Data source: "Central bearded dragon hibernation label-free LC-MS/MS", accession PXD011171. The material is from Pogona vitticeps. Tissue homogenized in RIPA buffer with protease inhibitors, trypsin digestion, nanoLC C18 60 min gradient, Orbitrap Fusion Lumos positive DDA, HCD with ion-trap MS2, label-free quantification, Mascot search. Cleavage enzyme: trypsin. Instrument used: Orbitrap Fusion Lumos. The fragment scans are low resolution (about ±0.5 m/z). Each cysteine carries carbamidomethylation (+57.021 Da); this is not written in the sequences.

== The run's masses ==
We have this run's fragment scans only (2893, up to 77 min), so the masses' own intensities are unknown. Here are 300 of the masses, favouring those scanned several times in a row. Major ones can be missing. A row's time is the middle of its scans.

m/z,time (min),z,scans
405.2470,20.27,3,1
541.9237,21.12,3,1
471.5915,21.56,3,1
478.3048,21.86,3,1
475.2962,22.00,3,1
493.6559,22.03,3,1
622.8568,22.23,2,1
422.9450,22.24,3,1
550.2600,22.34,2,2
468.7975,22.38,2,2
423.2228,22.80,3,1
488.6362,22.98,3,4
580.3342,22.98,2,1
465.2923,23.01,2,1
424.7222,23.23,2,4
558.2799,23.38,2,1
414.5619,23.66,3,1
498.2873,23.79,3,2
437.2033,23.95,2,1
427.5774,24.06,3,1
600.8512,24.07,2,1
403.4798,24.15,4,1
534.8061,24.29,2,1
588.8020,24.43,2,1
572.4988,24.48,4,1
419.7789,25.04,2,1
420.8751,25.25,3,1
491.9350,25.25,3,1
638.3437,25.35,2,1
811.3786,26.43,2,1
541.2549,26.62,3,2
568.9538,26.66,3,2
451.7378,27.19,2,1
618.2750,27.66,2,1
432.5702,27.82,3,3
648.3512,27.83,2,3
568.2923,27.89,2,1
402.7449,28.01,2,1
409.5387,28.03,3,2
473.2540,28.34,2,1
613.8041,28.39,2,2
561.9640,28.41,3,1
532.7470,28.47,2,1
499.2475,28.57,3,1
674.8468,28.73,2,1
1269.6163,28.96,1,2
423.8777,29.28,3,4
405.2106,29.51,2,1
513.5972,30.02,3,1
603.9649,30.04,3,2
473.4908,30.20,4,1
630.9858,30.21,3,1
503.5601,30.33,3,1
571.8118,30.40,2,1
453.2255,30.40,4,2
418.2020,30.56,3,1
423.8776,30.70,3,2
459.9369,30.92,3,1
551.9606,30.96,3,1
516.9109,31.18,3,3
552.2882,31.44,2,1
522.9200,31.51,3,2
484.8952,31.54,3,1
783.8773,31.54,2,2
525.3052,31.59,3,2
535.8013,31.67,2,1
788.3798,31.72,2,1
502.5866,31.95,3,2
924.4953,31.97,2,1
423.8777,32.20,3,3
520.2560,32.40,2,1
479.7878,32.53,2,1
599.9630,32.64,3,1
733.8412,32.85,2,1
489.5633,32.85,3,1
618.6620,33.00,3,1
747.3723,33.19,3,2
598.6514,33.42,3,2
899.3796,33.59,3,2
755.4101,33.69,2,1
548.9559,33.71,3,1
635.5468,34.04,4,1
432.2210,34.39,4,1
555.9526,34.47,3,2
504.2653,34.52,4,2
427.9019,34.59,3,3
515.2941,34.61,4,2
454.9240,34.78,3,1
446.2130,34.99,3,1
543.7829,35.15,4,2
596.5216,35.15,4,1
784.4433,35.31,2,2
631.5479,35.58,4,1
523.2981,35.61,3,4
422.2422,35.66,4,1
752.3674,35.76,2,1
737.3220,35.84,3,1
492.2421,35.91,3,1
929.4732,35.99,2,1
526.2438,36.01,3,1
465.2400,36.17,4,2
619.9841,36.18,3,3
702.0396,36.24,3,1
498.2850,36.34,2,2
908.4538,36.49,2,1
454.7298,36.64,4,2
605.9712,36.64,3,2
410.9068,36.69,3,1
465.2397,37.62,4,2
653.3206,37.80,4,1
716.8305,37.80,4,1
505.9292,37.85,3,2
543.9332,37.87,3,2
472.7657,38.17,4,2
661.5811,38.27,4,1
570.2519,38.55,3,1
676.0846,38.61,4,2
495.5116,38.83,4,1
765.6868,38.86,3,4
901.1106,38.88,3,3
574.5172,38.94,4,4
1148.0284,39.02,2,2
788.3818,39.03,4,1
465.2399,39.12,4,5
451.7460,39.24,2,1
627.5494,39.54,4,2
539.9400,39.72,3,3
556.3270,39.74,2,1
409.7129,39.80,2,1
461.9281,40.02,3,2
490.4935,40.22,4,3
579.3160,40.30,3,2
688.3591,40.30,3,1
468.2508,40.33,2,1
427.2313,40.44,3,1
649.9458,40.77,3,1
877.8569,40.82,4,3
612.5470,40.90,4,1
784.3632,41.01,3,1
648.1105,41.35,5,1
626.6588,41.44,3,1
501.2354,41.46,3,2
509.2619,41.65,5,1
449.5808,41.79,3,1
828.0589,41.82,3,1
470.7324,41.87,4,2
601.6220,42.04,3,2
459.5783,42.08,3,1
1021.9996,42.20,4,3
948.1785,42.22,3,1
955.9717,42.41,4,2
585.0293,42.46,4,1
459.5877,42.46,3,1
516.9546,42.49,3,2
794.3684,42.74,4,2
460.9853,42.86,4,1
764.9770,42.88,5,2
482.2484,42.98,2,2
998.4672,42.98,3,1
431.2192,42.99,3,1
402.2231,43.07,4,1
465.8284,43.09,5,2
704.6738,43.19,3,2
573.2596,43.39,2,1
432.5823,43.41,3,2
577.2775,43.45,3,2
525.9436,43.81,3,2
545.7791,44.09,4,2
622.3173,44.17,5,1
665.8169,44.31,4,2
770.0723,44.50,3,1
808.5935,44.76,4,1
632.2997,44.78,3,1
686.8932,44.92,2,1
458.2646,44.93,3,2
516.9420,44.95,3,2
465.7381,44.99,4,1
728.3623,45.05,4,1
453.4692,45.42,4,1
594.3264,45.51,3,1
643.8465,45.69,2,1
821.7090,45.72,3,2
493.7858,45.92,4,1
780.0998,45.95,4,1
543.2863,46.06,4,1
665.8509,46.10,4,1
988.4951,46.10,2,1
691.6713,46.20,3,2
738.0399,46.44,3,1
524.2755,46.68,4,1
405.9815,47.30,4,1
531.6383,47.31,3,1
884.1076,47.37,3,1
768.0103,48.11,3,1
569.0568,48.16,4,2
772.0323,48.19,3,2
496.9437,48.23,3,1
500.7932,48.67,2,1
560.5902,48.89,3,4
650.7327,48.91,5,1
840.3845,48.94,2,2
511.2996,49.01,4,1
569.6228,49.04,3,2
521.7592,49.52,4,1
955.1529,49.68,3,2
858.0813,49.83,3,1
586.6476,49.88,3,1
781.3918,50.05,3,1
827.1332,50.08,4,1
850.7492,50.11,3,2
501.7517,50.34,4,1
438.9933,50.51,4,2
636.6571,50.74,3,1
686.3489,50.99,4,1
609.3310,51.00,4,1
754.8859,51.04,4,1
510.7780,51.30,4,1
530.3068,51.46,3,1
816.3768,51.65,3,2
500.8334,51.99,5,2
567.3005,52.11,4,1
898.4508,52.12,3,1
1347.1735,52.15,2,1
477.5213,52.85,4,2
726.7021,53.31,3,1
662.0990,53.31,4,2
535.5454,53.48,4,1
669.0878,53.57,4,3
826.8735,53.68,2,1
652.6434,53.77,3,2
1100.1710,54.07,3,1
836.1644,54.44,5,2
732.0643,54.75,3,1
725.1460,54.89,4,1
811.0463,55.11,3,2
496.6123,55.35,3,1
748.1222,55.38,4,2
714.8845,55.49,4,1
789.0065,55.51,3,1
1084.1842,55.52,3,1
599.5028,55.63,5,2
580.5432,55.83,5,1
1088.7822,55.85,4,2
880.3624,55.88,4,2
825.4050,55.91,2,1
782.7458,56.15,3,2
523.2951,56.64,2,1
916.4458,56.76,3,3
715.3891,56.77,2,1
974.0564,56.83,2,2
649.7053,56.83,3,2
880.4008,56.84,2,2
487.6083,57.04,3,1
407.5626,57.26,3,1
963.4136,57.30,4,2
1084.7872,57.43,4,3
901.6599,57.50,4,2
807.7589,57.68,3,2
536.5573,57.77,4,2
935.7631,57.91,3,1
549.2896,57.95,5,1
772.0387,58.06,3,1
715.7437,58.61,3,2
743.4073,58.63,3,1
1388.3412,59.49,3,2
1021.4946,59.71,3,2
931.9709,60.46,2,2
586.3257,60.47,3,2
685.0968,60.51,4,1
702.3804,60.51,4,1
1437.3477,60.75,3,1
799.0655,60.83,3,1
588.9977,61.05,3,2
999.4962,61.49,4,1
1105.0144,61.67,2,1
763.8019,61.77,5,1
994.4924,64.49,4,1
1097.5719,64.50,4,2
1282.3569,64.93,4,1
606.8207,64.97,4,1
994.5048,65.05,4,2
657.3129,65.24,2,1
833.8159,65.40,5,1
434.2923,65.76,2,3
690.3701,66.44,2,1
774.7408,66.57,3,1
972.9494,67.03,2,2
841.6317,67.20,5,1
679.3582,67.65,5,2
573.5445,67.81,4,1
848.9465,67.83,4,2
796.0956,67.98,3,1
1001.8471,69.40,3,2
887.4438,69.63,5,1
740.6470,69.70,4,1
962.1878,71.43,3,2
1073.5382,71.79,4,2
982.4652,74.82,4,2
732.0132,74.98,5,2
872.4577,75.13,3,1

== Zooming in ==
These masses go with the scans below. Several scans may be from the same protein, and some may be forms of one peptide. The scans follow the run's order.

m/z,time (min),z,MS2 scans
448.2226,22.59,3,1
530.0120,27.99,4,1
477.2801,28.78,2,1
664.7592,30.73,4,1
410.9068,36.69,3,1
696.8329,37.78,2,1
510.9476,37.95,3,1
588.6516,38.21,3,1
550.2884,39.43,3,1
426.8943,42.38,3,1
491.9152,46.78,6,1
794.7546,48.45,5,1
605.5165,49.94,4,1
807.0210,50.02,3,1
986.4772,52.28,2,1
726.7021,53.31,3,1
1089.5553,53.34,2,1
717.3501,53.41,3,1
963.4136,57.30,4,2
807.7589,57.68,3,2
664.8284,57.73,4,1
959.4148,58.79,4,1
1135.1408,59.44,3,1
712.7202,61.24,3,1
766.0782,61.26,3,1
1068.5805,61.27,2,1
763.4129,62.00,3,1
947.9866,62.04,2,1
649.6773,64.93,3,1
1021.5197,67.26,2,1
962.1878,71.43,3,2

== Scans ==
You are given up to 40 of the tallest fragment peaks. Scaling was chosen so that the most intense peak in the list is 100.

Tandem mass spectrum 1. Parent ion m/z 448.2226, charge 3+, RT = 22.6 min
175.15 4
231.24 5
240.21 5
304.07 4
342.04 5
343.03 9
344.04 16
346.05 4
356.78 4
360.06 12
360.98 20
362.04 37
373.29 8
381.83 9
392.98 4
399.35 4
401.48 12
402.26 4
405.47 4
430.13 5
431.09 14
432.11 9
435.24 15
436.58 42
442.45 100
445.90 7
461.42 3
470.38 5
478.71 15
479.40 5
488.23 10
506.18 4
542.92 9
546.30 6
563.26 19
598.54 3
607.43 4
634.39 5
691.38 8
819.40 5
Interpreted peaks: [(175.15, "y1 +R"), (304.07, "y2 +E"), (435.24, "y3 +M"), (563.26, "y4 +Q"), (691.38, "y5 +K"), (819.40, "y6 +Q"), (478.71, "y7++ +H"), (542.92, "y8++ +K"), (607.43, "y9++ +E"), (546.30, "y4-NH3"), (401.48, "y6-H2O++"), (506.18, "b4-H2O"), (634.39, "b5-H2O"), (381.83, "b6-H2O++"), (442.45, "prec-H2O+++")]
Best match: EEKHQKQMER
Confidence in the match: firm
Not ruled out: n/a

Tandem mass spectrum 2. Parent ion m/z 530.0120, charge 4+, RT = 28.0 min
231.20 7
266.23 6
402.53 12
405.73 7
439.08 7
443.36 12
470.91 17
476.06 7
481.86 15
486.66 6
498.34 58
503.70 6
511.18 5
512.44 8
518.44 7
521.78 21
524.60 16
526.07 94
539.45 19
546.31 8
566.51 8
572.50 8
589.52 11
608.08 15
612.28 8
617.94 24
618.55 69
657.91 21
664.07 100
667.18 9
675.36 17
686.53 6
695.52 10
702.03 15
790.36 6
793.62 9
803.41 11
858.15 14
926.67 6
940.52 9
Interpreted peaks: [(546.31, "y4"), (675.36, "y5 +E"), (803.41, "y6 +K"), (402.53, "y6++"), (940.52, "y7 +H"), (470.91, "y7++"), (539.45, "y8++ +H"), (608.08, "y9++ +H"), (405.73, "y9+++"), (793.62, "y12++ +EEI"), (858.15, "y13++ +E"), (572.50, "y13+++"), (926.67, "y14++ +H"), (266.23, "b2 +KH"), (790.36, "b6"), (589.52, "b9++ +IHH"), (657.91, "b10++ +H"), (439.08, "b10+++"), (481.86, "b11+++ +K"), (443.36, "y10+++ or b7-H2O++"), (664.07, "y15+++ or y10++")]
Best match: KHHEEEIHHHKEEIER
Confidence in the match: firm
Not ruled out: n/a

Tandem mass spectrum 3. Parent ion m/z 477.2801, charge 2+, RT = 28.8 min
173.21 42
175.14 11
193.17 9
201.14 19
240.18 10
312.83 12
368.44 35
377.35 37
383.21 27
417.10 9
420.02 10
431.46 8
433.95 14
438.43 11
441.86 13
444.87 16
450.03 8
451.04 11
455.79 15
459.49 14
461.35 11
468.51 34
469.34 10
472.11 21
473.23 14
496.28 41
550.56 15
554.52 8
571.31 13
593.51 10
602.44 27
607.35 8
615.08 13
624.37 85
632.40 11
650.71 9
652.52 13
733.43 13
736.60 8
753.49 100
Interpreted peaks: [(175.14, "y1 +R"), (383.21, "y3 +HA"), (496.28, "y4 +I"), (624.37, "y5 +K"), (312.83, "y5++"), (753.49, "y6 +E"), (377.35, "y6++"), (433.95, "y7++ +I"), (201.14, "b2 +SI"), (571.31, "b5 +EKI"), (607.35, "y5-NH3"), (736.60, "y6-NH3"), (173.21, "a2"), (468.51, "prec-H2O++")]
Best match: SIEKIHAR
Confidence in the match: firm
Not ruled out: n/a

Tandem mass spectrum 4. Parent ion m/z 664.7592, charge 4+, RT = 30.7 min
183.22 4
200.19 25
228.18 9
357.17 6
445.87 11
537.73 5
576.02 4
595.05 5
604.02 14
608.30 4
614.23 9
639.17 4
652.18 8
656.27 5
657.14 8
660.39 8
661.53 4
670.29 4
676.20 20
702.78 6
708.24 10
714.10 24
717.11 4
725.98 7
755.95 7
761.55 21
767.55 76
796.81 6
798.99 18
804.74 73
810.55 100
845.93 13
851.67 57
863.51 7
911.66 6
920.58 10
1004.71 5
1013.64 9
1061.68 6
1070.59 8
Interpreted peaks: [(445.87, "y6++"), (863.51, "y13++"), (576.02, "y13+++"), (920.58, "y14++ +N"), (657.14, "y15+++ +E"), (1013.64, "y16++ +G"), (676.20, "y16+++"), (1070.59, "y17++ +N"), (714.10, "y17+++"), (767.55, "y18+++ +C"), (810.55, "y19+++ +E"), (228.18, "b2 +NL"), (357.17, "b3 +E"), (796.81, "y12-H2O++"), (200.19, "a2"), (604.02, "b10++ or y9++"), (614.23, "b5-NH3 or y14+++"), (761.55, "y5 or y18-H2O+++")]
Best match: NLECNGENDCEDNSDERNCRR
Confidence in the match: firm
Not ruled out: n/a

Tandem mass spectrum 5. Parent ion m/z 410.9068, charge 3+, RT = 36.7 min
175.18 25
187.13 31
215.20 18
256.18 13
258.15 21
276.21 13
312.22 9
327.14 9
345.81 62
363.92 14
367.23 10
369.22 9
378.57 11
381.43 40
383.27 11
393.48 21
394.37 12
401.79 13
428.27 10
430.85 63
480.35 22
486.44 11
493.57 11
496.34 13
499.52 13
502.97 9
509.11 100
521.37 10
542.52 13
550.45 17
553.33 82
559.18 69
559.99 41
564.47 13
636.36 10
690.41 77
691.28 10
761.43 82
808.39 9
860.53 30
Interpreted peaks: [(175.18, "y1 +R"), (312.22, "y2 +H"), (383.27, "y3 +A"), (496.34, "y4 +L"), (553.33, "y5 +G"), (690.41, "y6 +H"), (345.81, "y6++"), (761.43, "y7 +A"), (381.43, "y7++"), (860.53, "y8 +V"), (430.85, "y8++"), (480.35, "y9++ +V"), (509.11, "y10++ +G"), (559.18, "y11++ +T"), (215.20, "b2 +LT"), (550.45, "y11-H2O++"), (187.13, "a2"), (691.28, "y6 M+1")]
Best match: LTGVVAHGLAHR
Confidence in the match: firm
Not ruled out: n/a

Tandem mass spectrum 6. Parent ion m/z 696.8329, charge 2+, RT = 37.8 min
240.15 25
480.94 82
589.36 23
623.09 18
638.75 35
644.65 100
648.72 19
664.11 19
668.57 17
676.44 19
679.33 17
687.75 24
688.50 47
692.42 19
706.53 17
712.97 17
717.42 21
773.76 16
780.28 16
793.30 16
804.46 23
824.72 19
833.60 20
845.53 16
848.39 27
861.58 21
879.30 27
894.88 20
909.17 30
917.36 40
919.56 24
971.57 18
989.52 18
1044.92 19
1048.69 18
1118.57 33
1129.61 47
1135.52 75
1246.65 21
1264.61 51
Interpreted peaks: [(589.36, "y4"), (717.42, "y5 +Q"), (848.39, "y6 +M"), (919.56, "y7 +A"), (1048.69, "y8 +E"), (1135.52, "y9 +S"), (1264.61, "y10 +E"), (676.44, "b6"), (804.46, "b7 +Q"), (1118.57, "b9 +WQ"), (1246.65, "b10 +Q"), (240.15, "b2-H2O"), (687.75, "prec-H2O++")]
Best match: KESEAMQWQQK
Confidence in the match: firm
Not ruled out: n/a

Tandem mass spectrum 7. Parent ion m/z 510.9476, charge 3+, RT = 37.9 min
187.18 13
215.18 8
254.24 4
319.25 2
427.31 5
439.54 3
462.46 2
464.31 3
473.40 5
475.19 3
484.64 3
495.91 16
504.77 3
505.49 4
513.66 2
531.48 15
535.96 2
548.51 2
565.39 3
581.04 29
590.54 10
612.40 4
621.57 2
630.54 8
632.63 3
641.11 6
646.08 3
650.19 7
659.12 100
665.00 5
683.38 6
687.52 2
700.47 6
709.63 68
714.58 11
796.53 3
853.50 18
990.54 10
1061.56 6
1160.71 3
Relative to scan 5, the neutral mass is about 300.12 Da heavier. Shared peaks include that scan's b2. Shifted by that mass: scan 5's y1 to 475.19 (y3 here), y2 to 612.40 (y4 here), y3 to 683.38 (y5 here), y4 to 796.53 (y6 here), y5 to 853.50 (y7 here).
Interpreted peaks: [(319.25, "y2 +YH"), (475.19, "y3 +R"), (612.40, "y4 +H"), (683.38, "y5 +A"), (796.53, "y6 +L"), (853.50, "y7 +G"), (427.31, "y7++"), (990.54, "y8 +H"), (495.91, "y8++"), (1061.56, "y9 +A"), (531.48, "y9++"), (1160.71, "y10 +V"), (581.04, "y10++"), (630.54, "y11++ +V"), (659.12, "y12++ +G"), (709.63, "y13++ +T"), (215.18, "b2 +LT"), (700.47, "y13-H2O++"), (254.24, "b3-H2O"), (187.18, "a2")]
Best match: LTGVVAHGLAHRYH
Confidence in the match: firm
Not ruled out: n/a

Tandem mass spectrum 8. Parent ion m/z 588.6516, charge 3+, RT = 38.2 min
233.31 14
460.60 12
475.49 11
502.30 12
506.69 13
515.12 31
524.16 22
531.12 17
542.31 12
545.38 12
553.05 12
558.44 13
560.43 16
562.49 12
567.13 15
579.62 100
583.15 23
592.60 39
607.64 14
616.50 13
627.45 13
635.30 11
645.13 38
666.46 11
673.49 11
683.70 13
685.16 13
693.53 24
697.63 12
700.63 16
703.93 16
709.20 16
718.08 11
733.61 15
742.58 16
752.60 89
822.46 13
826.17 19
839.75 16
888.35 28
Interpreted peaks: [(560.43, "y5"), (616.50, "y11++"), (645.13, "y12++ +G"), (709.20, "y13++ +Q"), (752.60, "y14++ +S"), (826.17, "y15++ +F"), (542.31, "y5-H2O"), (515.12, "b5-H2O")]
Best match: LFSQGQDVSNKVKASR
Confidence in the match: good
Not ruled out: n/a

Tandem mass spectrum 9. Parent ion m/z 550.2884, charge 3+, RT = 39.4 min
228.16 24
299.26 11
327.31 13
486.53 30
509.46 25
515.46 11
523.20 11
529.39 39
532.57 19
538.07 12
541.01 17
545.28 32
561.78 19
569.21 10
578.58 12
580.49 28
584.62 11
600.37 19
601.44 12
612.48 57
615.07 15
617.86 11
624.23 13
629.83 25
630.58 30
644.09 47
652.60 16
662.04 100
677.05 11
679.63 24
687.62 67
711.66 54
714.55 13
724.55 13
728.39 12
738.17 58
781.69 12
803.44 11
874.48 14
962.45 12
Interpreted peaks: [(529.39, "y5"), (600.37, "y6 +A"), (728.39, "y7 +K"), (962.45, "y9 +SM[Oxidation]"), (561.78, "y10++ +C"), (612.48, "y11++ +T"), (662.04, "y12++ +V"), (711.66, "y13++ +V"), (228.16, "b3 +GGL"), (327.31, "b4 +V"), (738.17, "b15++"), (509.46, "b6-H2O"), (679.63, "b14-H2O++"), (299.26, "a4")]
Best match: GGLVVTCSM[Oxidation]KAPASVR
Confidence in the match: firm
Not ruled out: n/a

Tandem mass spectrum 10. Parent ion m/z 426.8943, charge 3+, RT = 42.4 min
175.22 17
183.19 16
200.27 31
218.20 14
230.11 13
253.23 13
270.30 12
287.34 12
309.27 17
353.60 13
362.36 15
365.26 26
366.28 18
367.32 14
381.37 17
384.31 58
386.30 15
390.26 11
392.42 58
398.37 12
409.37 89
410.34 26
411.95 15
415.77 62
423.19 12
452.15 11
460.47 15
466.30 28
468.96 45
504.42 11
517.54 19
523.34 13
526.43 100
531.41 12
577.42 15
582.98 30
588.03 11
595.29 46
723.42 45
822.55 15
Interpreted peaks: [(218.20, "y2 +AK"), (365.26, "y3 +F"), (183.19, "y3++"), (466.30, "y4 +T"), (595.29, "y5 +E"), (723.42, "y6 +K"), (362.36, "y6++"), (822.55, "y7 +V"), (411.95, "y7++"), (468.96, "y8++ +N"), (526.43, "y9++ +D"), (582.98, "y10++ +L"), (531.41, "b9++"), (398.37, "b7-H2O++"), (200.27, "a2 or y2-H2O")]
Best match: NLDNVKETFAK
Confidence in the match: firm
Not ruled out: n/a

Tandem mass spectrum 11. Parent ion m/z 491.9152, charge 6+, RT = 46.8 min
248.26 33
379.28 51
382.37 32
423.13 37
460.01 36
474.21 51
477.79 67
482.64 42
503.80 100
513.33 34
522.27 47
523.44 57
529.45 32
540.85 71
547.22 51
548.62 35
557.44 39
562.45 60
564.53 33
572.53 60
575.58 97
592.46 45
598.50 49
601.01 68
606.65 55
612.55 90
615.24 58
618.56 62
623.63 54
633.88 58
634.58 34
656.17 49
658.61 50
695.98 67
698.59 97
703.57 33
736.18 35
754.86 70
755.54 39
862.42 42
Interpreted peaks: no assignments
Best match: none found

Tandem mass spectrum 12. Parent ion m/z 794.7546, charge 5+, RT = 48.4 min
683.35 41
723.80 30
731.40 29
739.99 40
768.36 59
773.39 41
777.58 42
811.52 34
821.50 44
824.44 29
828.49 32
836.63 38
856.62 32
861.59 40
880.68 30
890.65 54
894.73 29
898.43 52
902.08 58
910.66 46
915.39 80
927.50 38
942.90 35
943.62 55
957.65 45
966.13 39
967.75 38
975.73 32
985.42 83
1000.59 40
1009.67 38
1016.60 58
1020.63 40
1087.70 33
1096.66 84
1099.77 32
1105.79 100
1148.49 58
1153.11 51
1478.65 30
Interpreted peaks: [(683.35, "y5"), (811.52, "y6 +K"), (898.43, "y7 +S"), (985.42, "y8 +S"), (1148.49, "y9 +Y"), (1478.65, "y12 +SNE"), (1016.60, "y16++"), (1096.66, "y17++ +C"), (731.40, "y17+++"), (1153.11, "y18++ +L"), (1020.63, "b18++"), (824.44, "b15-H2O++")]
Best match: NSLVDKPFAAKEDHLLCTECYSNEYSSKCSECK
Confidence in the match: good
Not ruled out: n/a

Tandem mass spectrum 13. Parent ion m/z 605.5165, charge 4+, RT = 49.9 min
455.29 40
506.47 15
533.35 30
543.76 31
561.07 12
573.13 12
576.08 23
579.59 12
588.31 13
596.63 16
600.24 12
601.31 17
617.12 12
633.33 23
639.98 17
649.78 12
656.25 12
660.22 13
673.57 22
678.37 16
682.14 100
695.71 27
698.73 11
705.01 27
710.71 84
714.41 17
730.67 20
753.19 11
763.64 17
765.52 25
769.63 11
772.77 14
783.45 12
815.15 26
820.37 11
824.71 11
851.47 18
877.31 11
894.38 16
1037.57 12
Interpreted peaks: [(600.24, "y5"), (714.41, "y6 +N"), (851.47, "y7 +H"), (1037.57, "y9 +SV"), (576.08, "y10++ +L"), (682.14, "y12++ +PD"), (455.29, "y12+++"), (763.64, "y13++ +Y"), (765.52, "b6"), (894.38, "b7 +E"), (633.33, "y11++ or b5-NH3"), (601.31, "prec-H2O++++")]
Best match: NFCVEDEYPDLSVHNNHMAK
Confidence in the match: firm
Not ruled out: n/a

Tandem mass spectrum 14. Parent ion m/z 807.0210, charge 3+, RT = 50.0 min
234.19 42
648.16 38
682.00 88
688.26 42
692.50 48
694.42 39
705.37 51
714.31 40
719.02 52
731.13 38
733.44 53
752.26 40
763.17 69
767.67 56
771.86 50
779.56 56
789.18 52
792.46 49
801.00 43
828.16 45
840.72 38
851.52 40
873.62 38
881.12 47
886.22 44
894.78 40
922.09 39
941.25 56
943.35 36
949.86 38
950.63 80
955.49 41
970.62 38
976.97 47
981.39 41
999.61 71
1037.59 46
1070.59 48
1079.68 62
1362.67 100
The same neutral mass as scan 13, at another charge and at about the same time. Shared peaks include scan 13's y6, y7, y9 and y12++.
Interpreted peaks: [(714.31, "y6"), (851.52, "y7 +H"), (950.63, "y8 +V"), (1037.59, "y9 +S"), (1362.67, "y12 +PDL"), (682.00, "y12++"), (828.16, "y14++ +EY"), (949.86, "y16++ +ED"), (999.61, "y17++ +V"), (1079.68, "y18++ +C"), (234.19, "a2")]
Best match: NFCVEDEYPDLSVHNNHMAK
Confidence in the match: firm
Not ruled out: n/a

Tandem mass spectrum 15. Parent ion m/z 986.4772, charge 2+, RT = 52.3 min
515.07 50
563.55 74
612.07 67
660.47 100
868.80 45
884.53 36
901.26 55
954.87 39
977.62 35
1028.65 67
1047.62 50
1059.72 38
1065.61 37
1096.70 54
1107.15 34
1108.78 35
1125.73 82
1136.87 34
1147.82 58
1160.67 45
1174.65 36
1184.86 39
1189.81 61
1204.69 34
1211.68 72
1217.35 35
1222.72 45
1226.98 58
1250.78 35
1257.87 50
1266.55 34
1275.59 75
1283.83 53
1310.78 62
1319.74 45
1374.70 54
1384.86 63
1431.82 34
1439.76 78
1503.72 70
Interpreted peaks: [(884.53, "y7"), (1047.62, "y8 +Y"), (1160.67, "y9 +L"), (1275.59, "y10 +D"), (1374.70, "y11 +V"), (1503.72, "y12 +E"), (901.26, "y15++ +PTV"), (977.62, "prec-H2O++")]
Best match: GNPTVEVDLYTEKGM[Oxidation]FR
Confidence in the match: firm
Not ruled out: n/a

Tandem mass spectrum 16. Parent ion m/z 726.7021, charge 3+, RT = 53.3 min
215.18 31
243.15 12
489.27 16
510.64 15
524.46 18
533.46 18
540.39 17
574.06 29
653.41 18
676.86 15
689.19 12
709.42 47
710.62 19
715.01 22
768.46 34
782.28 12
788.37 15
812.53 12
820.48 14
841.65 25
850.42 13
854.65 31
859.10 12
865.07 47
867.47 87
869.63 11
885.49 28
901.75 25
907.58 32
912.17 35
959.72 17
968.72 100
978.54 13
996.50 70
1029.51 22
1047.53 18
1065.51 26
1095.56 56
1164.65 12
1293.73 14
Interpreted peaks: [(540.39, "y4"), (653.41, "y5 +L"), (768.46, "y6 +D"), (867.47, "y7 +V"), (996.50, "y8 +E"), (1095.56, "y9 +V"), (1293.73, "y11 +PT"), (854.65, "y15++"), (912.17, "y16++ +D"), (968.72, "y17++ +L"), (243.15, "b2 +EI"), (885.49, "b8"), (901.75, "b16++"), (850.42, "y7-NH3"), (978.54, "y8-H2O"), (959.72, "y17-H2O++"), (533.46, "b10-H2O++"), (1164.65, "b11-H2O"), (215.18, "a2")]
Best match: EILDSRGNPTVEVDLYTEK
Confidence in the match: firm
Not ruled out: n/a

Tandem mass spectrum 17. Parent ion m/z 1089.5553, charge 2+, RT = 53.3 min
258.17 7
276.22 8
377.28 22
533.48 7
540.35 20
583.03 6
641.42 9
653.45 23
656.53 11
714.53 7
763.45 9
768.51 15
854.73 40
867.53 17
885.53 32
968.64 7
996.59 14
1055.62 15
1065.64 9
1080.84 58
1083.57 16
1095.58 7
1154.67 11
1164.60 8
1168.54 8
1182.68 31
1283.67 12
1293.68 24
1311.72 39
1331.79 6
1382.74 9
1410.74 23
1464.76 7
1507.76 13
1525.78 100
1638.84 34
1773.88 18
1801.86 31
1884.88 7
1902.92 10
The same neutral mass as scan 16, at another charge and at about the same time. Recurring here: that scan's b8, y5, y6, y8, y9, y11, y15++ and y17++.
Interpreted peaks: [(276.22, "y2 +EK"), (377.28, "y3 +T"), (653.45, "y5 +LY"), (768.51, "y6 +D"), (996.59, "y8 +EV"), (1095.58, "y9 +V"), (1293.68, "y11 +PT"), (1464.76, "y13 +GN"), (854.73, "y15++ +SR"), (968.64, "y17++ +LD"), (714.53, "b6"), (885.53, "b8 +GN"), (1083.57, "b10 +PT"), (1182.68, "b11 +V"), (1311.72, "b12 +E"), (656.53, "b12++"), (1410.74, "b13 +V"), (1525.78, "b14 +D"), (763.45, "b14++"), (1638.84, "b15 +L"), (1801.86, "b16 +Y"), (1902.92, "b17 +T"), (258.17, "y2-H2O"), (1065.64, "b10-H2O"), (533.48, "b10-H2O++"), (1164.60, "b11-H2O"), (583.03, "b11-H2O++"), (1507.76, "b14-H2O"), (1884.88, "b17-H2O"), (1055.62, "a10"), (1154.67, "a11"), (1283.67, "a12"), (1382.74, "a13"), (1773.88, "a16"), (540.35, "y4 or b5-H2O"), (867.53, "y7 or b8-H2O"), (1080.84, "prec-H2O++")]
Best match: EILDSRGNPTVEVDLYTEK
Confidence in the match: good
Not ruled out: n/a

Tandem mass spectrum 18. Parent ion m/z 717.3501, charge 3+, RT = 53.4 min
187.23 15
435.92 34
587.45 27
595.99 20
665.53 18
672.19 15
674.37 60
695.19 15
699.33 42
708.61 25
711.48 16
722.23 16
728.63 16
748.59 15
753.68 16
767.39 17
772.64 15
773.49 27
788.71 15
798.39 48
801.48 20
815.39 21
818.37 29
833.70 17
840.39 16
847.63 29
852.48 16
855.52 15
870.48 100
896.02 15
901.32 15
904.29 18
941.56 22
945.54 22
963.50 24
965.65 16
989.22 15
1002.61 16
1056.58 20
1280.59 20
Interpreted peaks: [(587.45, "y7"), (674.37, "y8 +S"), (773.49, "y9 +V"), (870.48, "y10 +P"), (435.92, "y10++"), (941.56, "y11 +A"), (1056.58, "y12 +D"), (963.50, "b9"), (1280.59, "b12 +MDA"), (852.48, "y10-H2O"), (708.61, "y15-H2O++"), (699.33, "b7-H2O"), (798.39, "b8-H2O"), (945.54, "b9-H2O"), (711.48, "prec-H2O+++")]
Best match: EAEKMGAVFMDAPVSGGVGAAR
Confidence in the match: good
Not ruled out: n/a

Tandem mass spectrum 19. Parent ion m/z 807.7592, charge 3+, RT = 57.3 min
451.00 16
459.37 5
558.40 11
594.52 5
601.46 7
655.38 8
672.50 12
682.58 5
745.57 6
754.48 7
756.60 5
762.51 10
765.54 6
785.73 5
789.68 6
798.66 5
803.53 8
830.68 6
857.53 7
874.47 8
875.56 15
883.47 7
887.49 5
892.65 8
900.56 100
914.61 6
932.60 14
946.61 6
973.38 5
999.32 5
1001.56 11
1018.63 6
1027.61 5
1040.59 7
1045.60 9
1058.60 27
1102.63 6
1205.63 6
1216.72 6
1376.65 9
Interpreted peaks: [(601.46, "y5"), (672.50, "y6 +A"), (803.53, "y7 +M"), (900.56, "y8 +P"), (451.00, "y8++"), (1001.56, "y9 +T"), (1058.60, "y10 +G"), (1205.63, "y11 +M[Oxidation]"), (1376.65, "y13 +GN"), (830.68, "y16++ +IGL"), (459.37, "b5"), (558.40, "b6 +V"), (762.51, "b8 +GF"), (875.56, "b9 +I"), (932.60, "b10 +G"), (1045.60, "b11 +L"), (1102.63, "b12 +G"), (1216.72, "b13 +N"), (682.58, "b14++ +M[Oxidation]"), (655.38, "y6-NH3"), (883.47, "y8-NH3"), (1040.59, "y10-H2O"), (857.53, "b9-H2O"), (914.61, "b10-H2O"), (1027.61, "b11-H2O")]
Best match: ASKTAVGFIGLGNM[Oxidation]GTPMAQNLVK
Confidence in the match: firm
Not ruled out: n/a

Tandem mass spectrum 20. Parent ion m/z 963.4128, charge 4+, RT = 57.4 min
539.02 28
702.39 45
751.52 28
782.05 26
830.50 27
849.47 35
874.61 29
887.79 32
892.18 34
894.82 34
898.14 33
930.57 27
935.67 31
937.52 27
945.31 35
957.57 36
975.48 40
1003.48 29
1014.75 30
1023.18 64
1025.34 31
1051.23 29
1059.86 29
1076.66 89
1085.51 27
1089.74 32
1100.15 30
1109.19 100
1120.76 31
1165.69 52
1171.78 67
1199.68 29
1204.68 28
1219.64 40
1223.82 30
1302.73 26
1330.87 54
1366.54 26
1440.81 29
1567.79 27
Interpreted peaks: [(1076.66, "y8"), (539.02, "y8++"), (1567.79, "y12"), (1023.18, "y16++"), (1109.19, "y18++ +GD"), (1165.69, "y19++ +L"), (1366.54, "y22++ +NCQ"), (1330.87, "b22++"), (1100.15, "y18-H2O++"), (894.82, "b15-H2O++")]
Best match: ACNQQM[Oxidation]CPINCQLGDFGSWSECDPCIKKQFR
Confidence in the match: tentative
Not ruled out: n/a

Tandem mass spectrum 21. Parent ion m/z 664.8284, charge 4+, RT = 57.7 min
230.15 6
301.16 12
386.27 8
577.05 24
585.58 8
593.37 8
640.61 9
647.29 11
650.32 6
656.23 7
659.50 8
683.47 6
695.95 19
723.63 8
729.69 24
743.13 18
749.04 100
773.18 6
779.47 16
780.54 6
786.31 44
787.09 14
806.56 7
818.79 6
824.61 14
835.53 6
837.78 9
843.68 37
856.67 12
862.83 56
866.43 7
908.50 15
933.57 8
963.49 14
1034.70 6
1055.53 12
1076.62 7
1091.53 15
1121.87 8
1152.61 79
Interpreted peaks: [(593.37, "y5"), (779.47, "y7 +DA"), (908.50, "y8 +E"), (1055.53, "y9 +F"), (1152.61, "y10 +P"), (577.05, "y10++"), (729.69, "y19+++"), (1121.87, "y20++ +G"), (786.31, "y21+++ +L"), (824.61, "y22+++ +D"), (843.68, "y23+++ +G"), (301.16, "b4"), (386.27, "a5"), (695.95, "y18+++ or y12-H2O++"), (837.78, "y23-H2O+++ or y23-NH3+++"), (862.83, "y15++ or y24+++"), (780.54, "y7 M+1")]
Best match: AGGDLGTFGRGQMQKPFEDASFALR
Confidence in the match: firm
Not ruled out: n/a

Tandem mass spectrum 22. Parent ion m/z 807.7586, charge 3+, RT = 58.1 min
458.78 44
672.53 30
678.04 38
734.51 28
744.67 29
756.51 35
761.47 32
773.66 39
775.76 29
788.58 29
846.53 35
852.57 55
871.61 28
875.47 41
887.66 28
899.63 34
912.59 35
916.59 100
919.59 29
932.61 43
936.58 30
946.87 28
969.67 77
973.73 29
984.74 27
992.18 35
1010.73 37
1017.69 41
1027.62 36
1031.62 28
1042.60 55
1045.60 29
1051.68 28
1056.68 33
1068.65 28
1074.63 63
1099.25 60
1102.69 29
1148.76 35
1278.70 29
Same precursor as scan 19. A modification may sit on another residue here, which would move the fragments between the two sites. Recurring here: that scan's b11, b12 and y6.
Interpreted peaks: [(672.53, "y6"), (916.59, "y8 +PM[Oxidation]"), (1074.63, "y10 +GT"), (1045.60, "b11"), (1102.69, "b12 +G"), (875.47, "b18++"), (1027.62, "b11-H2O"), (734.51, "a8"), (932.61, "b10 or y18++"), (1017.69, "y9 or y20++")]
Best match: ASKTAVGFIGLGNMGTPM[Oxidation]AQNLVK
Confidence in the match: good
Not ruled out: n/a

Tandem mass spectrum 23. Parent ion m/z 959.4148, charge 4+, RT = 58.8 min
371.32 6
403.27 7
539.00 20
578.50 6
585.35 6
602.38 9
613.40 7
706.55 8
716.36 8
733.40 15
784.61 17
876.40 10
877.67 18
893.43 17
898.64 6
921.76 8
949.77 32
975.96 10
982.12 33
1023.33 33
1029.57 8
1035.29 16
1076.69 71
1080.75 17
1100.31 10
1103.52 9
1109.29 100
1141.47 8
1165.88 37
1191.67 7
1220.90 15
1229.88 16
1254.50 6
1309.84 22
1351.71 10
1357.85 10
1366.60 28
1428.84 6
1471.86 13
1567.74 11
Interpreted peaks: [(578.50, "y4"), (706.55, "y5 +K"), (1076.69, "y8 +PCI"), (539.00, "y8++"), (1191.67, "y9 +D"), (1351.71, "y10 +C"), (1567.74, "y12 +SE"), (784.61, "y12++"), (877.67, "y13++ +W"), (949.77, "y15++ +GS"), (1023.33, "y16++ +F"), (1080.75, "y17++ +D"), (1109.29, "y18++ +G"), (1165.88, "y19++ +L"), (1229.88, "y20++ +Q"), (1309.84, "y21++ +C"), (1366.60, "y22++ +N"), (1471.86, "y24++ +PI"), (1035.29, "y25+++ +C"), (602.38, "b5"), (733.40, "b6 +M"), (893.43, "b7 +C"), (1103.52, "b9 +PI"), (1428.84, "b24++"), (1100.31, "y18-H2O++"), (1357.85, "y22-H2O++"), (585.35, "b5-NH3"), (716.36, "b6-NH3"), (876.40, "b7-NH3"), (1220.90, "y20-H2O++ or b30+++")]
Best match: ACNQQMCPINCQLGDFGSWSECDPCIKKQFR
Confidence in the match: firm
Not ruled out: n/a

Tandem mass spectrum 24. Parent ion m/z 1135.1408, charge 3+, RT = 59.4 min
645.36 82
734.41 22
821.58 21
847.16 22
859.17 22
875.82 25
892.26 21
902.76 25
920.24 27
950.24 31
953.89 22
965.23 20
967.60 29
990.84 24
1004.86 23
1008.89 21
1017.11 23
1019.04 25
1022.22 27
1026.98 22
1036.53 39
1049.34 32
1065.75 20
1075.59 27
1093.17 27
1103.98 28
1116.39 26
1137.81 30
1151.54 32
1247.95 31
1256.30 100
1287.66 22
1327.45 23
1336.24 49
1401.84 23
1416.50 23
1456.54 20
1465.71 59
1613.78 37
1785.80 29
Against scan 23, this peptide measures about 431.23 Da lighter. Moved by the same mass, divided by the ion's charge: scan 23's y8 to 645.36 (y5 here), y10 to 920.24 (y7 here), y19++ to 950.24 (y16++ here), y24++ to 1256.30 (y21++ here).
Interpreted peaks: [(645.36, "y5"), (920.24, "y7 +CD"), (1049.34, "y8 +E"), (1613.78, "y13"), (1785.80, "y15 +GD"), (950.24, "y16++ +L"), (1256.30, "y21++"), (1336.24, "y22++ +C"), (1401.84, "y23++ +M"), (1465.71, "y24++ +Q")]
Best match: ACNQQMCPINCQLGDFGSWSECDPCIKK
Confidence in the match: good
Not ruled out: n/a

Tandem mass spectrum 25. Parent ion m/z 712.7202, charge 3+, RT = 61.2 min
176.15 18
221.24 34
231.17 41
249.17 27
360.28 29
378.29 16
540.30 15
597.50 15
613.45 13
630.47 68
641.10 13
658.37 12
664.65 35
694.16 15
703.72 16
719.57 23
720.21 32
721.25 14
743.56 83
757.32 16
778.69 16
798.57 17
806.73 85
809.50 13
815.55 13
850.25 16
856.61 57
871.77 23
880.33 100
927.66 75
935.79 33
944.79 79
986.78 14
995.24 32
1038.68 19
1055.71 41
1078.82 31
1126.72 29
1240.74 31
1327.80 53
Interpreted peaks: [(630.47, "y6"), (743.56, "y7 +L"), (856.61, "y8 +I"), (927.66, "y9 +A"), (1055.71, "y10 +Q"), (1126.72, "y11 +A"), (1240.74, "y12 +N"), (1327.80, "y13 +S"), (664.65, "y13++"), (806.73, "y16++ +GNL"), (880.33, "y17++ +F"), (944.79, "y18++ +E"), (995.24, "y19++ +T"), (249.17, "b2 +FT"), (378.29, "b3 +E"), (809.50, "b7"), (641.10, "b12++"), (613.45, "y6-NH3"), (1038.68, "y10-NH3"), (231.17, "b2-H2O"), (360.28, "b3-H2O"), (221.24, "a2"), (986.78, "b19-H2O++ or y19-NH3++")]
Best match: FTEFGNLSNAQAILGNAKIK
Confidence in the match: firm
Not ruled out: n/a

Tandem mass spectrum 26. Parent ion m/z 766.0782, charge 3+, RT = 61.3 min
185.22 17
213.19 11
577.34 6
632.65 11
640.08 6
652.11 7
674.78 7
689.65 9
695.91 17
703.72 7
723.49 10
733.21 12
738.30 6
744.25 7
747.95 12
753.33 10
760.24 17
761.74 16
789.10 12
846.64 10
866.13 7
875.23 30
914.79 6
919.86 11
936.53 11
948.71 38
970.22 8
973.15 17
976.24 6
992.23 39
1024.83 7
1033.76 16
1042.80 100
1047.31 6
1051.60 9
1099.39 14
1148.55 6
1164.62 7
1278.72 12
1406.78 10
Interpreted peaks: [(723.49, "y6"), (936.53, "y8 +NV"), (1051.60, "y9 +D"), (1164.62, "y10 +L"), (1278.72, "y11 +N"), (640.08, "y11++"), (1406.78, "y12 +K"), (753.33, "y13++ +V"), (789.10, "y14++ +A"), (846.64, "y15++ +D"), (875.23, "y16++ +G"), (948.71, "y17++ +F"), (992.23, "y18++ +S"), (1042.80, "y19++ +T"), (1099.39, "y20++ +L"), (733.21, "y20+++"), (213.19, "b2 +VL"), (738.30, "b14++"), (866.13, "y16-H2O++"), (1033.76, "y19-H2O++"), (185.22, "a2"), (760.24, "prec-H2O+++")]
Best match: VLTSFGDAVKNLDNVKETFAK
Confidence in the match: firm
Not ruled out: n/a

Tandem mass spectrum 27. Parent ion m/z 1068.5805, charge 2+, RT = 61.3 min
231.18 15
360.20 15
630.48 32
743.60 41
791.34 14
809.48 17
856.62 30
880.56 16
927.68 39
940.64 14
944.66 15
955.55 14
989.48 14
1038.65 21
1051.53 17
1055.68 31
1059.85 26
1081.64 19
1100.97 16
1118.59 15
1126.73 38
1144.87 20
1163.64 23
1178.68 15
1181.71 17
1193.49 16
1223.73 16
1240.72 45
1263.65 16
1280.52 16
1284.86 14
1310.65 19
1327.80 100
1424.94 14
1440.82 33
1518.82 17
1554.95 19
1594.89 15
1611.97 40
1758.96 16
Same neutral mass as scan 25, in a different charge state and at about the same time. Shared peaks include that scan's y7, y8, y9, y10, y11, y12, y13 and y18++.
Interpreted peaks: [(630.48, "y6"), (743.60, "y7 +L"), (856.62, "y8 +I"), (927.68, "y9 +A"), (1055.68, "y10 +Q"), (1126.73, "y11 +A"), (1240.72, "y12 +N"), (1327.80, "y13 +S"), (1440.82, "y14 +L"), (1554.95, "y15 +N"), (1611.97, "y16 +G"), (1758.96, "y17 +F"), (944.66, "y18++ +E"), (809.48, "b7"), (1081.64, "b10 +SNA"), (1280.52, "b12 +QA"), (1038.65, "y10-NH3"), (1223.73, "y12-NH3"), (1594.89, "y16-NH3"), (231.18, "b2-H2O"), (360.20, "b3-H2O"), (791.34, "b7-H2O"), (1263.65, "b12-NH3"), (1059.85, "prec-H2O++")]
Best match: FTEFGNLSNAQAILGNAKIK
Confidence in the match: firm
Not ruled out: n/a

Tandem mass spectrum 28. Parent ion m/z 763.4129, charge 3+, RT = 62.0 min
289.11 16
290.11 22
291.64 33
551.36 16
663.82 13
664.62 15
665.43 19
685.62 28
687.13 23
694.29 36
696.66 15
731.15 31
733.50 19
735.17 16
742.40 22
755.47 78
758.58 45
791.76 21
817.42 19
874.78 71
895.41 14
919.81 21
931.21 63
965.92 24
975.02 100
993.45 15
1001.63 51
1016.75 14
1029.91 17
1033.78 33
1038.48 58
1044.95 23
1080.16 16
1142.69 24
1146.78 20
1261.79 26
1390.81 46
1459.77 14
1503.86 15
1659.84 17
Interpreted peaks: [(791.76, "y6"), (919.81, "y7 +Q"), (1033.78, "y8 +N"), (1146.78, "y9 +L"), (1261.79, "y10 +D"), (1390.81, "y11 +E"), (1503.86, "y12 +I"), (817.42, "y13++ +E"), (1038.48, "y17++"), (1142.69, "b10"), (685.62, "b12++ +LN"), (1016.75, "y8-NH3")]
Best match: VNKSINEIEDLNQKIFDLR
Confidence in the match: firm
Not ruled out: n/a

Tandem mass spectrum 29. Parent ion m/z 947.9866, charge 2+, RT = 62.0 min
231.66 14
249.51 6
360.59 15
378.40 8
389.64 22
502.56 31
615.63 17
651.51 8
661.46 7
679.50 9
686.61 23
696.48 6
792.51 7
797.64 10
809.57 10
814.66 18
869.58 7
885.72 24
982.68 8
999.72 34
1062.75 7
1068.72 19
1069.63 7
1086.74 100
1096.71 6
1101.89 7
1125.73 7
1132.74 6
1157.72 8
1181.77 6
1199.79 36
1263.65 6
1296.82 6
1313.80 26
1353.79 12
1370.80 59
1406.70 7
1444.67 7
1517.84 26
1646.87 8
Relative to scan 25, this peptide measures about 241.18 Da lighter. The peaks in common include scan 25's b2, b3 and b7. Shifted by that mass: scan 25's y6 to 389.64 (y4 here), y7 to 502.56 (y5 here), y8 to 615.63 (y6 here), y9 to 686.61 (y7 here), y10 to 814.66 (y8 here).
Interpreted peaks: [(389.64, "y4"), (502.56, "y5 +L"), (615.63, "y6 +I"), (686.61, "y7 +A"), (814.66, "y8 +Q"), (885.72, "y9 +A"), (999.72, "y10 +N"), (1086.74, "y11 +S"), (1199.79, "y12 +L"), (1313.80, "y13 +N"), (1370.80, "y14 +G"), (1517.84, "y15 +F"), (1646.87, "y16 +E"), (249.51, "b2 +FT"), (378.40, "b3 +E"), (696.48, "b6 +FGN"), (809.57, "b7 +L"), (797.64, "y8-NH3"), (1068.72, "y11-H2O"), (1296.82, "y13-NH3"), (1353.79, "y14-NH3"), (679.50, "b6-NH3"), (792.51, "b7-NH3"), (1263.65, "b12-NH3"), (1069.63, "y11-H2O M+1")]
Best match: FTEFGNLSNAQAILGNAK
Confidence in the match: firm
Not ruled out: n/a

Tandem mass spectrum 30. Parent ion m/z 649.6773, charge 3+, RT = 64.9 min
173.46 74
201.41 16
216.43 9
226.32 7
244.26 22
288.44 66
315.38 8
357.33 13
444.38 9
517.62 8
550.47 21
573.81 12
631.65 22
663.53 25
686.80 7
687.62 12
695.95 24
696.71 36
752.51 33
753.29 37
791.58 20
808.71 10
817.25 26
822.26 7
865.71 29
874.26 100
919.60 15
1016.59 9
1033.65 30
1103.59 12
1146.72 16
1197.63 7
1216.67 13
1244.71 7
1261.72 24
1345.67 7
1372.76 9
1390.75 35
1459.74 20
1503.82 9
Compared with scan 28, this peptide measures about 341.21 Da lighter. Recurring here: scan 28's y6, y7, y8, y9, y10, y11, y12 and y13++.
Interpreted peaks: [(288.44, "y2 +LR"), (550.47, "y4 +FD"), (663.53, "y5 +I"), (791.58, "y6 +K"), (919.60, "y7 +Q"), (1033.65, "y8 +N"), (517.62, "y8++"), (1146.72, "y9 +L"), (573.81, "y9++"), (1261.72, "y10 +D"), (631.65, "y10++"), (1390.75, "y11 +E"), (695.95, "y11++"), (1503.82, "y12 +I"), (752.51, "y12++"), (817.25, "y13++ +E"), (874.26, "y14++ +N"), (201.41, "b2 +SI"), (315.38, "b3 +N"), (444.38, "b4 +E"), (1016.59, "y8-NH3"), (1244.71, "y10-NH3"), (1372.76, "y11-H2O"), (686.80, "y11-H2O++"), (173.46, "a2")]
Best match: SINEIEDLNQKIFDLR
Confidence in the match: firm
Not ruled out: n/a

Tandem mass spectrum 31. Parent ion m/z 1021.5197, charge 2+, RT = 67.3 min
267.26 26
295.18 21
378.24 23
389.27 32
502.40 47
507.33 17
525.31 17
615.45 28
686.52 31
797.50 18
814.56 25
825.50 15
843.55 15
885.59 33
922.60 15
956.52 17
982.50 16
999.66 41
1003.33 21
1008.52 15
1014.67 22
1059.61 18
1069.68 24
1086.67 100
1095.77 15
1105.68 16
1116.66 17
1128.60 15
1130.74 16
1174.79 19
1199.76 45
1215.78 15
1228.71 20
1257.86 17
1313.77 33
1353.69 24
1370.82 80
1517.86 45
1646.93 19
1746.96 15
Against scan 29, this peptide measures about 147.07 Da heavier. The peaks in common include scan 29's y9, y10, y11, y12, y13, y14, y15 and y16. Shifted by that mass: scan 29's b3 to 525.31 (b4 here), b6 to 843.55 (b7 here), b7 to 956.52 (b8 here).
Interpreted peaks: [(389.27, "y4"), (502.40, "y5 +L"), (615.45, "y6 +I"), (686.52, "y7 +A"), (814.56, "y8 +Q"), (885.59, "y9 +A"), (999.66, "y10 +N"), (1086.67, "y11 +S"), (1199.76, "y12 +L"), (1313.77, "y13 +N"), (1370.82, "y14 +G"), (1517.86, "y15 +F"), (1646.93, "y16 +E"), (295.18, "b2 +FF"), (525.31, "b4 +TE"), (843.55, "b7 +FGN"), (956.52, "b8 +L"), (1228.71, "b11 +SNA"), (797.50, "y8-NH3"), (1069.68, "y11-NH3"), (1353.69, "y14-NH3"), (378.24, "b3-H2O"), (507.33, "b4-H2O"), (825.50, "b7-H2O"), (267.26, "a2")]
Best match: FFTEFGNLSNAQAILGNAK
Confidence in the match: firm
Not ruled out: n/a

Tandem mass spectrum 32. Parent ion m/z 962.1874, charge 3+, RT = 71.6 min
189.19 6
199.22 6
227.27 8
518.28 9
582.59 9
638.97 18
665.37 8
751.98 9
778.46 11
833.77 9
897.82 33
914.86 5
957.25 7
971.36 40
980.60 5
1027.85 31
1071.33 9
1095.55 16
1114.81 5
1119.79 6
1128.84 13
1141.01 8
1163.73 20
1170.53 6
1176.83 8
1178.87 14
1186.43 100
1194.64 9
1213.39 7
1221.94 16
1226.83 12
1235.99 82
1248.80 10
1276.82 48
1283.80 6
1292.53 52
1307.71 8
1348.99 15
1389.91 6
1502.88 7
Interpreted peaks: [(189.19, "y2 +LG"), (518.28, "b10++"), (1163.73, "b11 +E"), (582.59, "b11++"), (1276.82, "b12 +I"), (638.97, "b12++"), (1502.88, "b14 +PE"), (751.98, "b14++"), (833.77, "b15++ +Y"), (897.82, "b16++ +Q"), (971.36, "b17++ +F"), (1027.85, "b18++ +I"), (1071.33, "b19++ +S"), (1128.84, "b20++ +D"), (1186.43, "b21++ +D"), (1235.99, "b22++ +V"), (1292.53, "b23++ +I"), (1348.99, "b24++ +L"), (1119.79, "b20-H2O++"), (1226.83, "b22-H2O++"), (1248.80, "a12")]
Best match: IRKGPAPSNLEIPEYQFISDDVILLG
Confidence in the match: firm
Not ruled out: n/a

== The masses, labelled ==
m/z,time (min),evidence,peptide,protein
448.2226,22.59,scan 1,EEKHQKQMER,MSN
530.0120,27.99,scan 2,KHHEEEIHHHKEEIER,ATP5IF1
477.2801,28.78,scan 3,SIEKIHAR,ENO2
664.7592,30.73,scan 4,NLECNGENDCEDNSDERNCRR,Complement component C6 (A0ABM5FU14)
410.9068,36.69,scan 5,LTGVVAHGLAHR,Hemoglobin subunit beta-1-like (A0A6J0TGC1) (or a close relative)
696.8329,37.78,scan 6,KESEAMQWQQK,MSN
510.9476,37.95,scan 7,LTGVVAHGLAHRYH,Hemoglobin subunit beta-1-like (A0A6J0TGC1) (or a close relative)
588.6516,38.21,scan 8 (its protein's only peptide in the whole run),LFSQGQDVSNKVKASR,AFDN (rests on one peptide)
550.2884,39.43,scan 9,GGLVVTCSM[Oxidation]KAPASVR,UQCRFS1
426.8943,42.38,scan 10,NLDNVKETFAK,a variant or close relative of Hemoglobin subunit beta-1-like (A0A6J0TGC1)
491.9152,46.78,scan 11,no label,-
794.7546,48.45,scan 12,NSLVDKPFAAKEDHLLCTECYSNEYSSKCSECK,FHL2
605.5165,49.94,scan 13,NFCVEDEYPDLSVHNNHMAK,CKB
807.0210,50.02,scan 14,NFCVEDEYPDLSVHNNHMAK,CKB
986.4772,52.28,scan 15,GNPTVEVDLYTEKGM[Oxidation]FR,ENO2
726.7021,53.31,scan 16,EILDSRGNPTVEVDLYTEK,ENO2
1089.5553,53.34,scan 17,EILDSRGNPTVEVDLYTEK,ENO2
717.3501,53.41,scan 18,EAEKMGAVFMDAPVSGGVGAAR,HIBADH
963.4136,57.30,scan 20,ACNQQM[Oxidation]CPINCQLGDFGSWSECDPCIKKQFR (uncertain),"Complement component C6 (A0ABM5FU14), if the peptide is right"
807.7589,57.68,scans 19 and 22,ASKTAVGFIGLGNM[Oxidation]GTPMAQNLVK,HIBADH
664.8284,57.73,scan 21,AGGDLGTFGRGQMQKPFEDASFALR,PIN1
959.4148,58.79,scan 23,ACNQQMCPINCQLGDFGSWSECDPCIKKQFR,Complement component C6 (A0ABM5FU14)
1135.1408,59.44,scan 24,ACNQQMCPINCQLGDFGSWSECDPCIKK,Complement component C6 (A0ABM5FU14)
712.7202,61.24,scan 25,FTEFGNLSNAQAILGNAKIK,Hemoglobin subunit beta-1-like (A0A6J0TGC1) (or a close relative)
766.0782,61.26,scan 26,VLTSFGDAVKNLDNVKETFAK,a variant or close relative of Hemoglobin subunit beta-1-like (A0A6J0TGC1)
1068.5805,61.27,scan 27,FTEFGNLSNAQAILGNAKIK,Hemoglobin subunit beta-1-like (A0A6J0TGC1) (or a close relative)
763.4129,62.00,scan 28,VNKSINEIEDLNQKIFDLR,TNNI3
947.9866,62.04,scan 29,FTEFGNLSNAQAILGNAK,Hemoglobin subunit beta-1-like (A0A6J0TGC1) (or a close relative)
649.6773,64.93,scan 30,SINEIEDLNQKIFDLR,TNNI3
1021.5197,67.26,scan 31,FFTEFGNLSNAQAILGNAK,Hemoglobin subunit beta-1-like (A0A6J0TGC1) (or a close relative)
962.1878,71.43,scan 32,IRKGPAPSNLEIPEYQFISDDVILLG,UQCRFS1

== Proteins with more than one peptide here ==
- Scans 1 and 6: 2 peptides of Moesin (MSN, A0ABM5EVX4). These scans cover residues 311-320 and 438-448 of its 580 residues.
- Scans 3, 15, 16 and 17: 3 peptides of Alpha-enolase (ENO2, A0A6J0UNW7). These scans cover residues 2-32 of its 434 residues.
- Scans 4, 23 and 24: 3 peptides of Complement component C6 (C6, A0ABM5FU14). These scans cover residues 73-103 and 156-176 of its 934 residues. Scan 20 may belong here too.
- Scans 5, 7, 10, 25, 26, 27, 29 and 31: 7 peptides of Hemoglobin subunit beta-1-like (LOC110078124, A0A6J0TGC1) or of its close relatives.
- Scans 9 and 32: 2 peptides of Cytochrome b-c1 complex subunit Rieske, mitochondrial (UQCRFS1, A0A6J0V2W8). These scans cover residues 54-69 and 241-266 of its 266 residues.
- Scans 18, 19 and 22: 2 peptides of 3-hydroxyisobutyrate dehydrogenase (HIBADH, A0A6J0SIQ6). These scans cover residues 34-57 and 143-164 of its 333 residues.
- Scans 28 and 30: 2 peptides of Troponin I, cardiac muscle (TNNI3, A0ABM5EI20). These scans cover residues 152-170 of its 250 residues.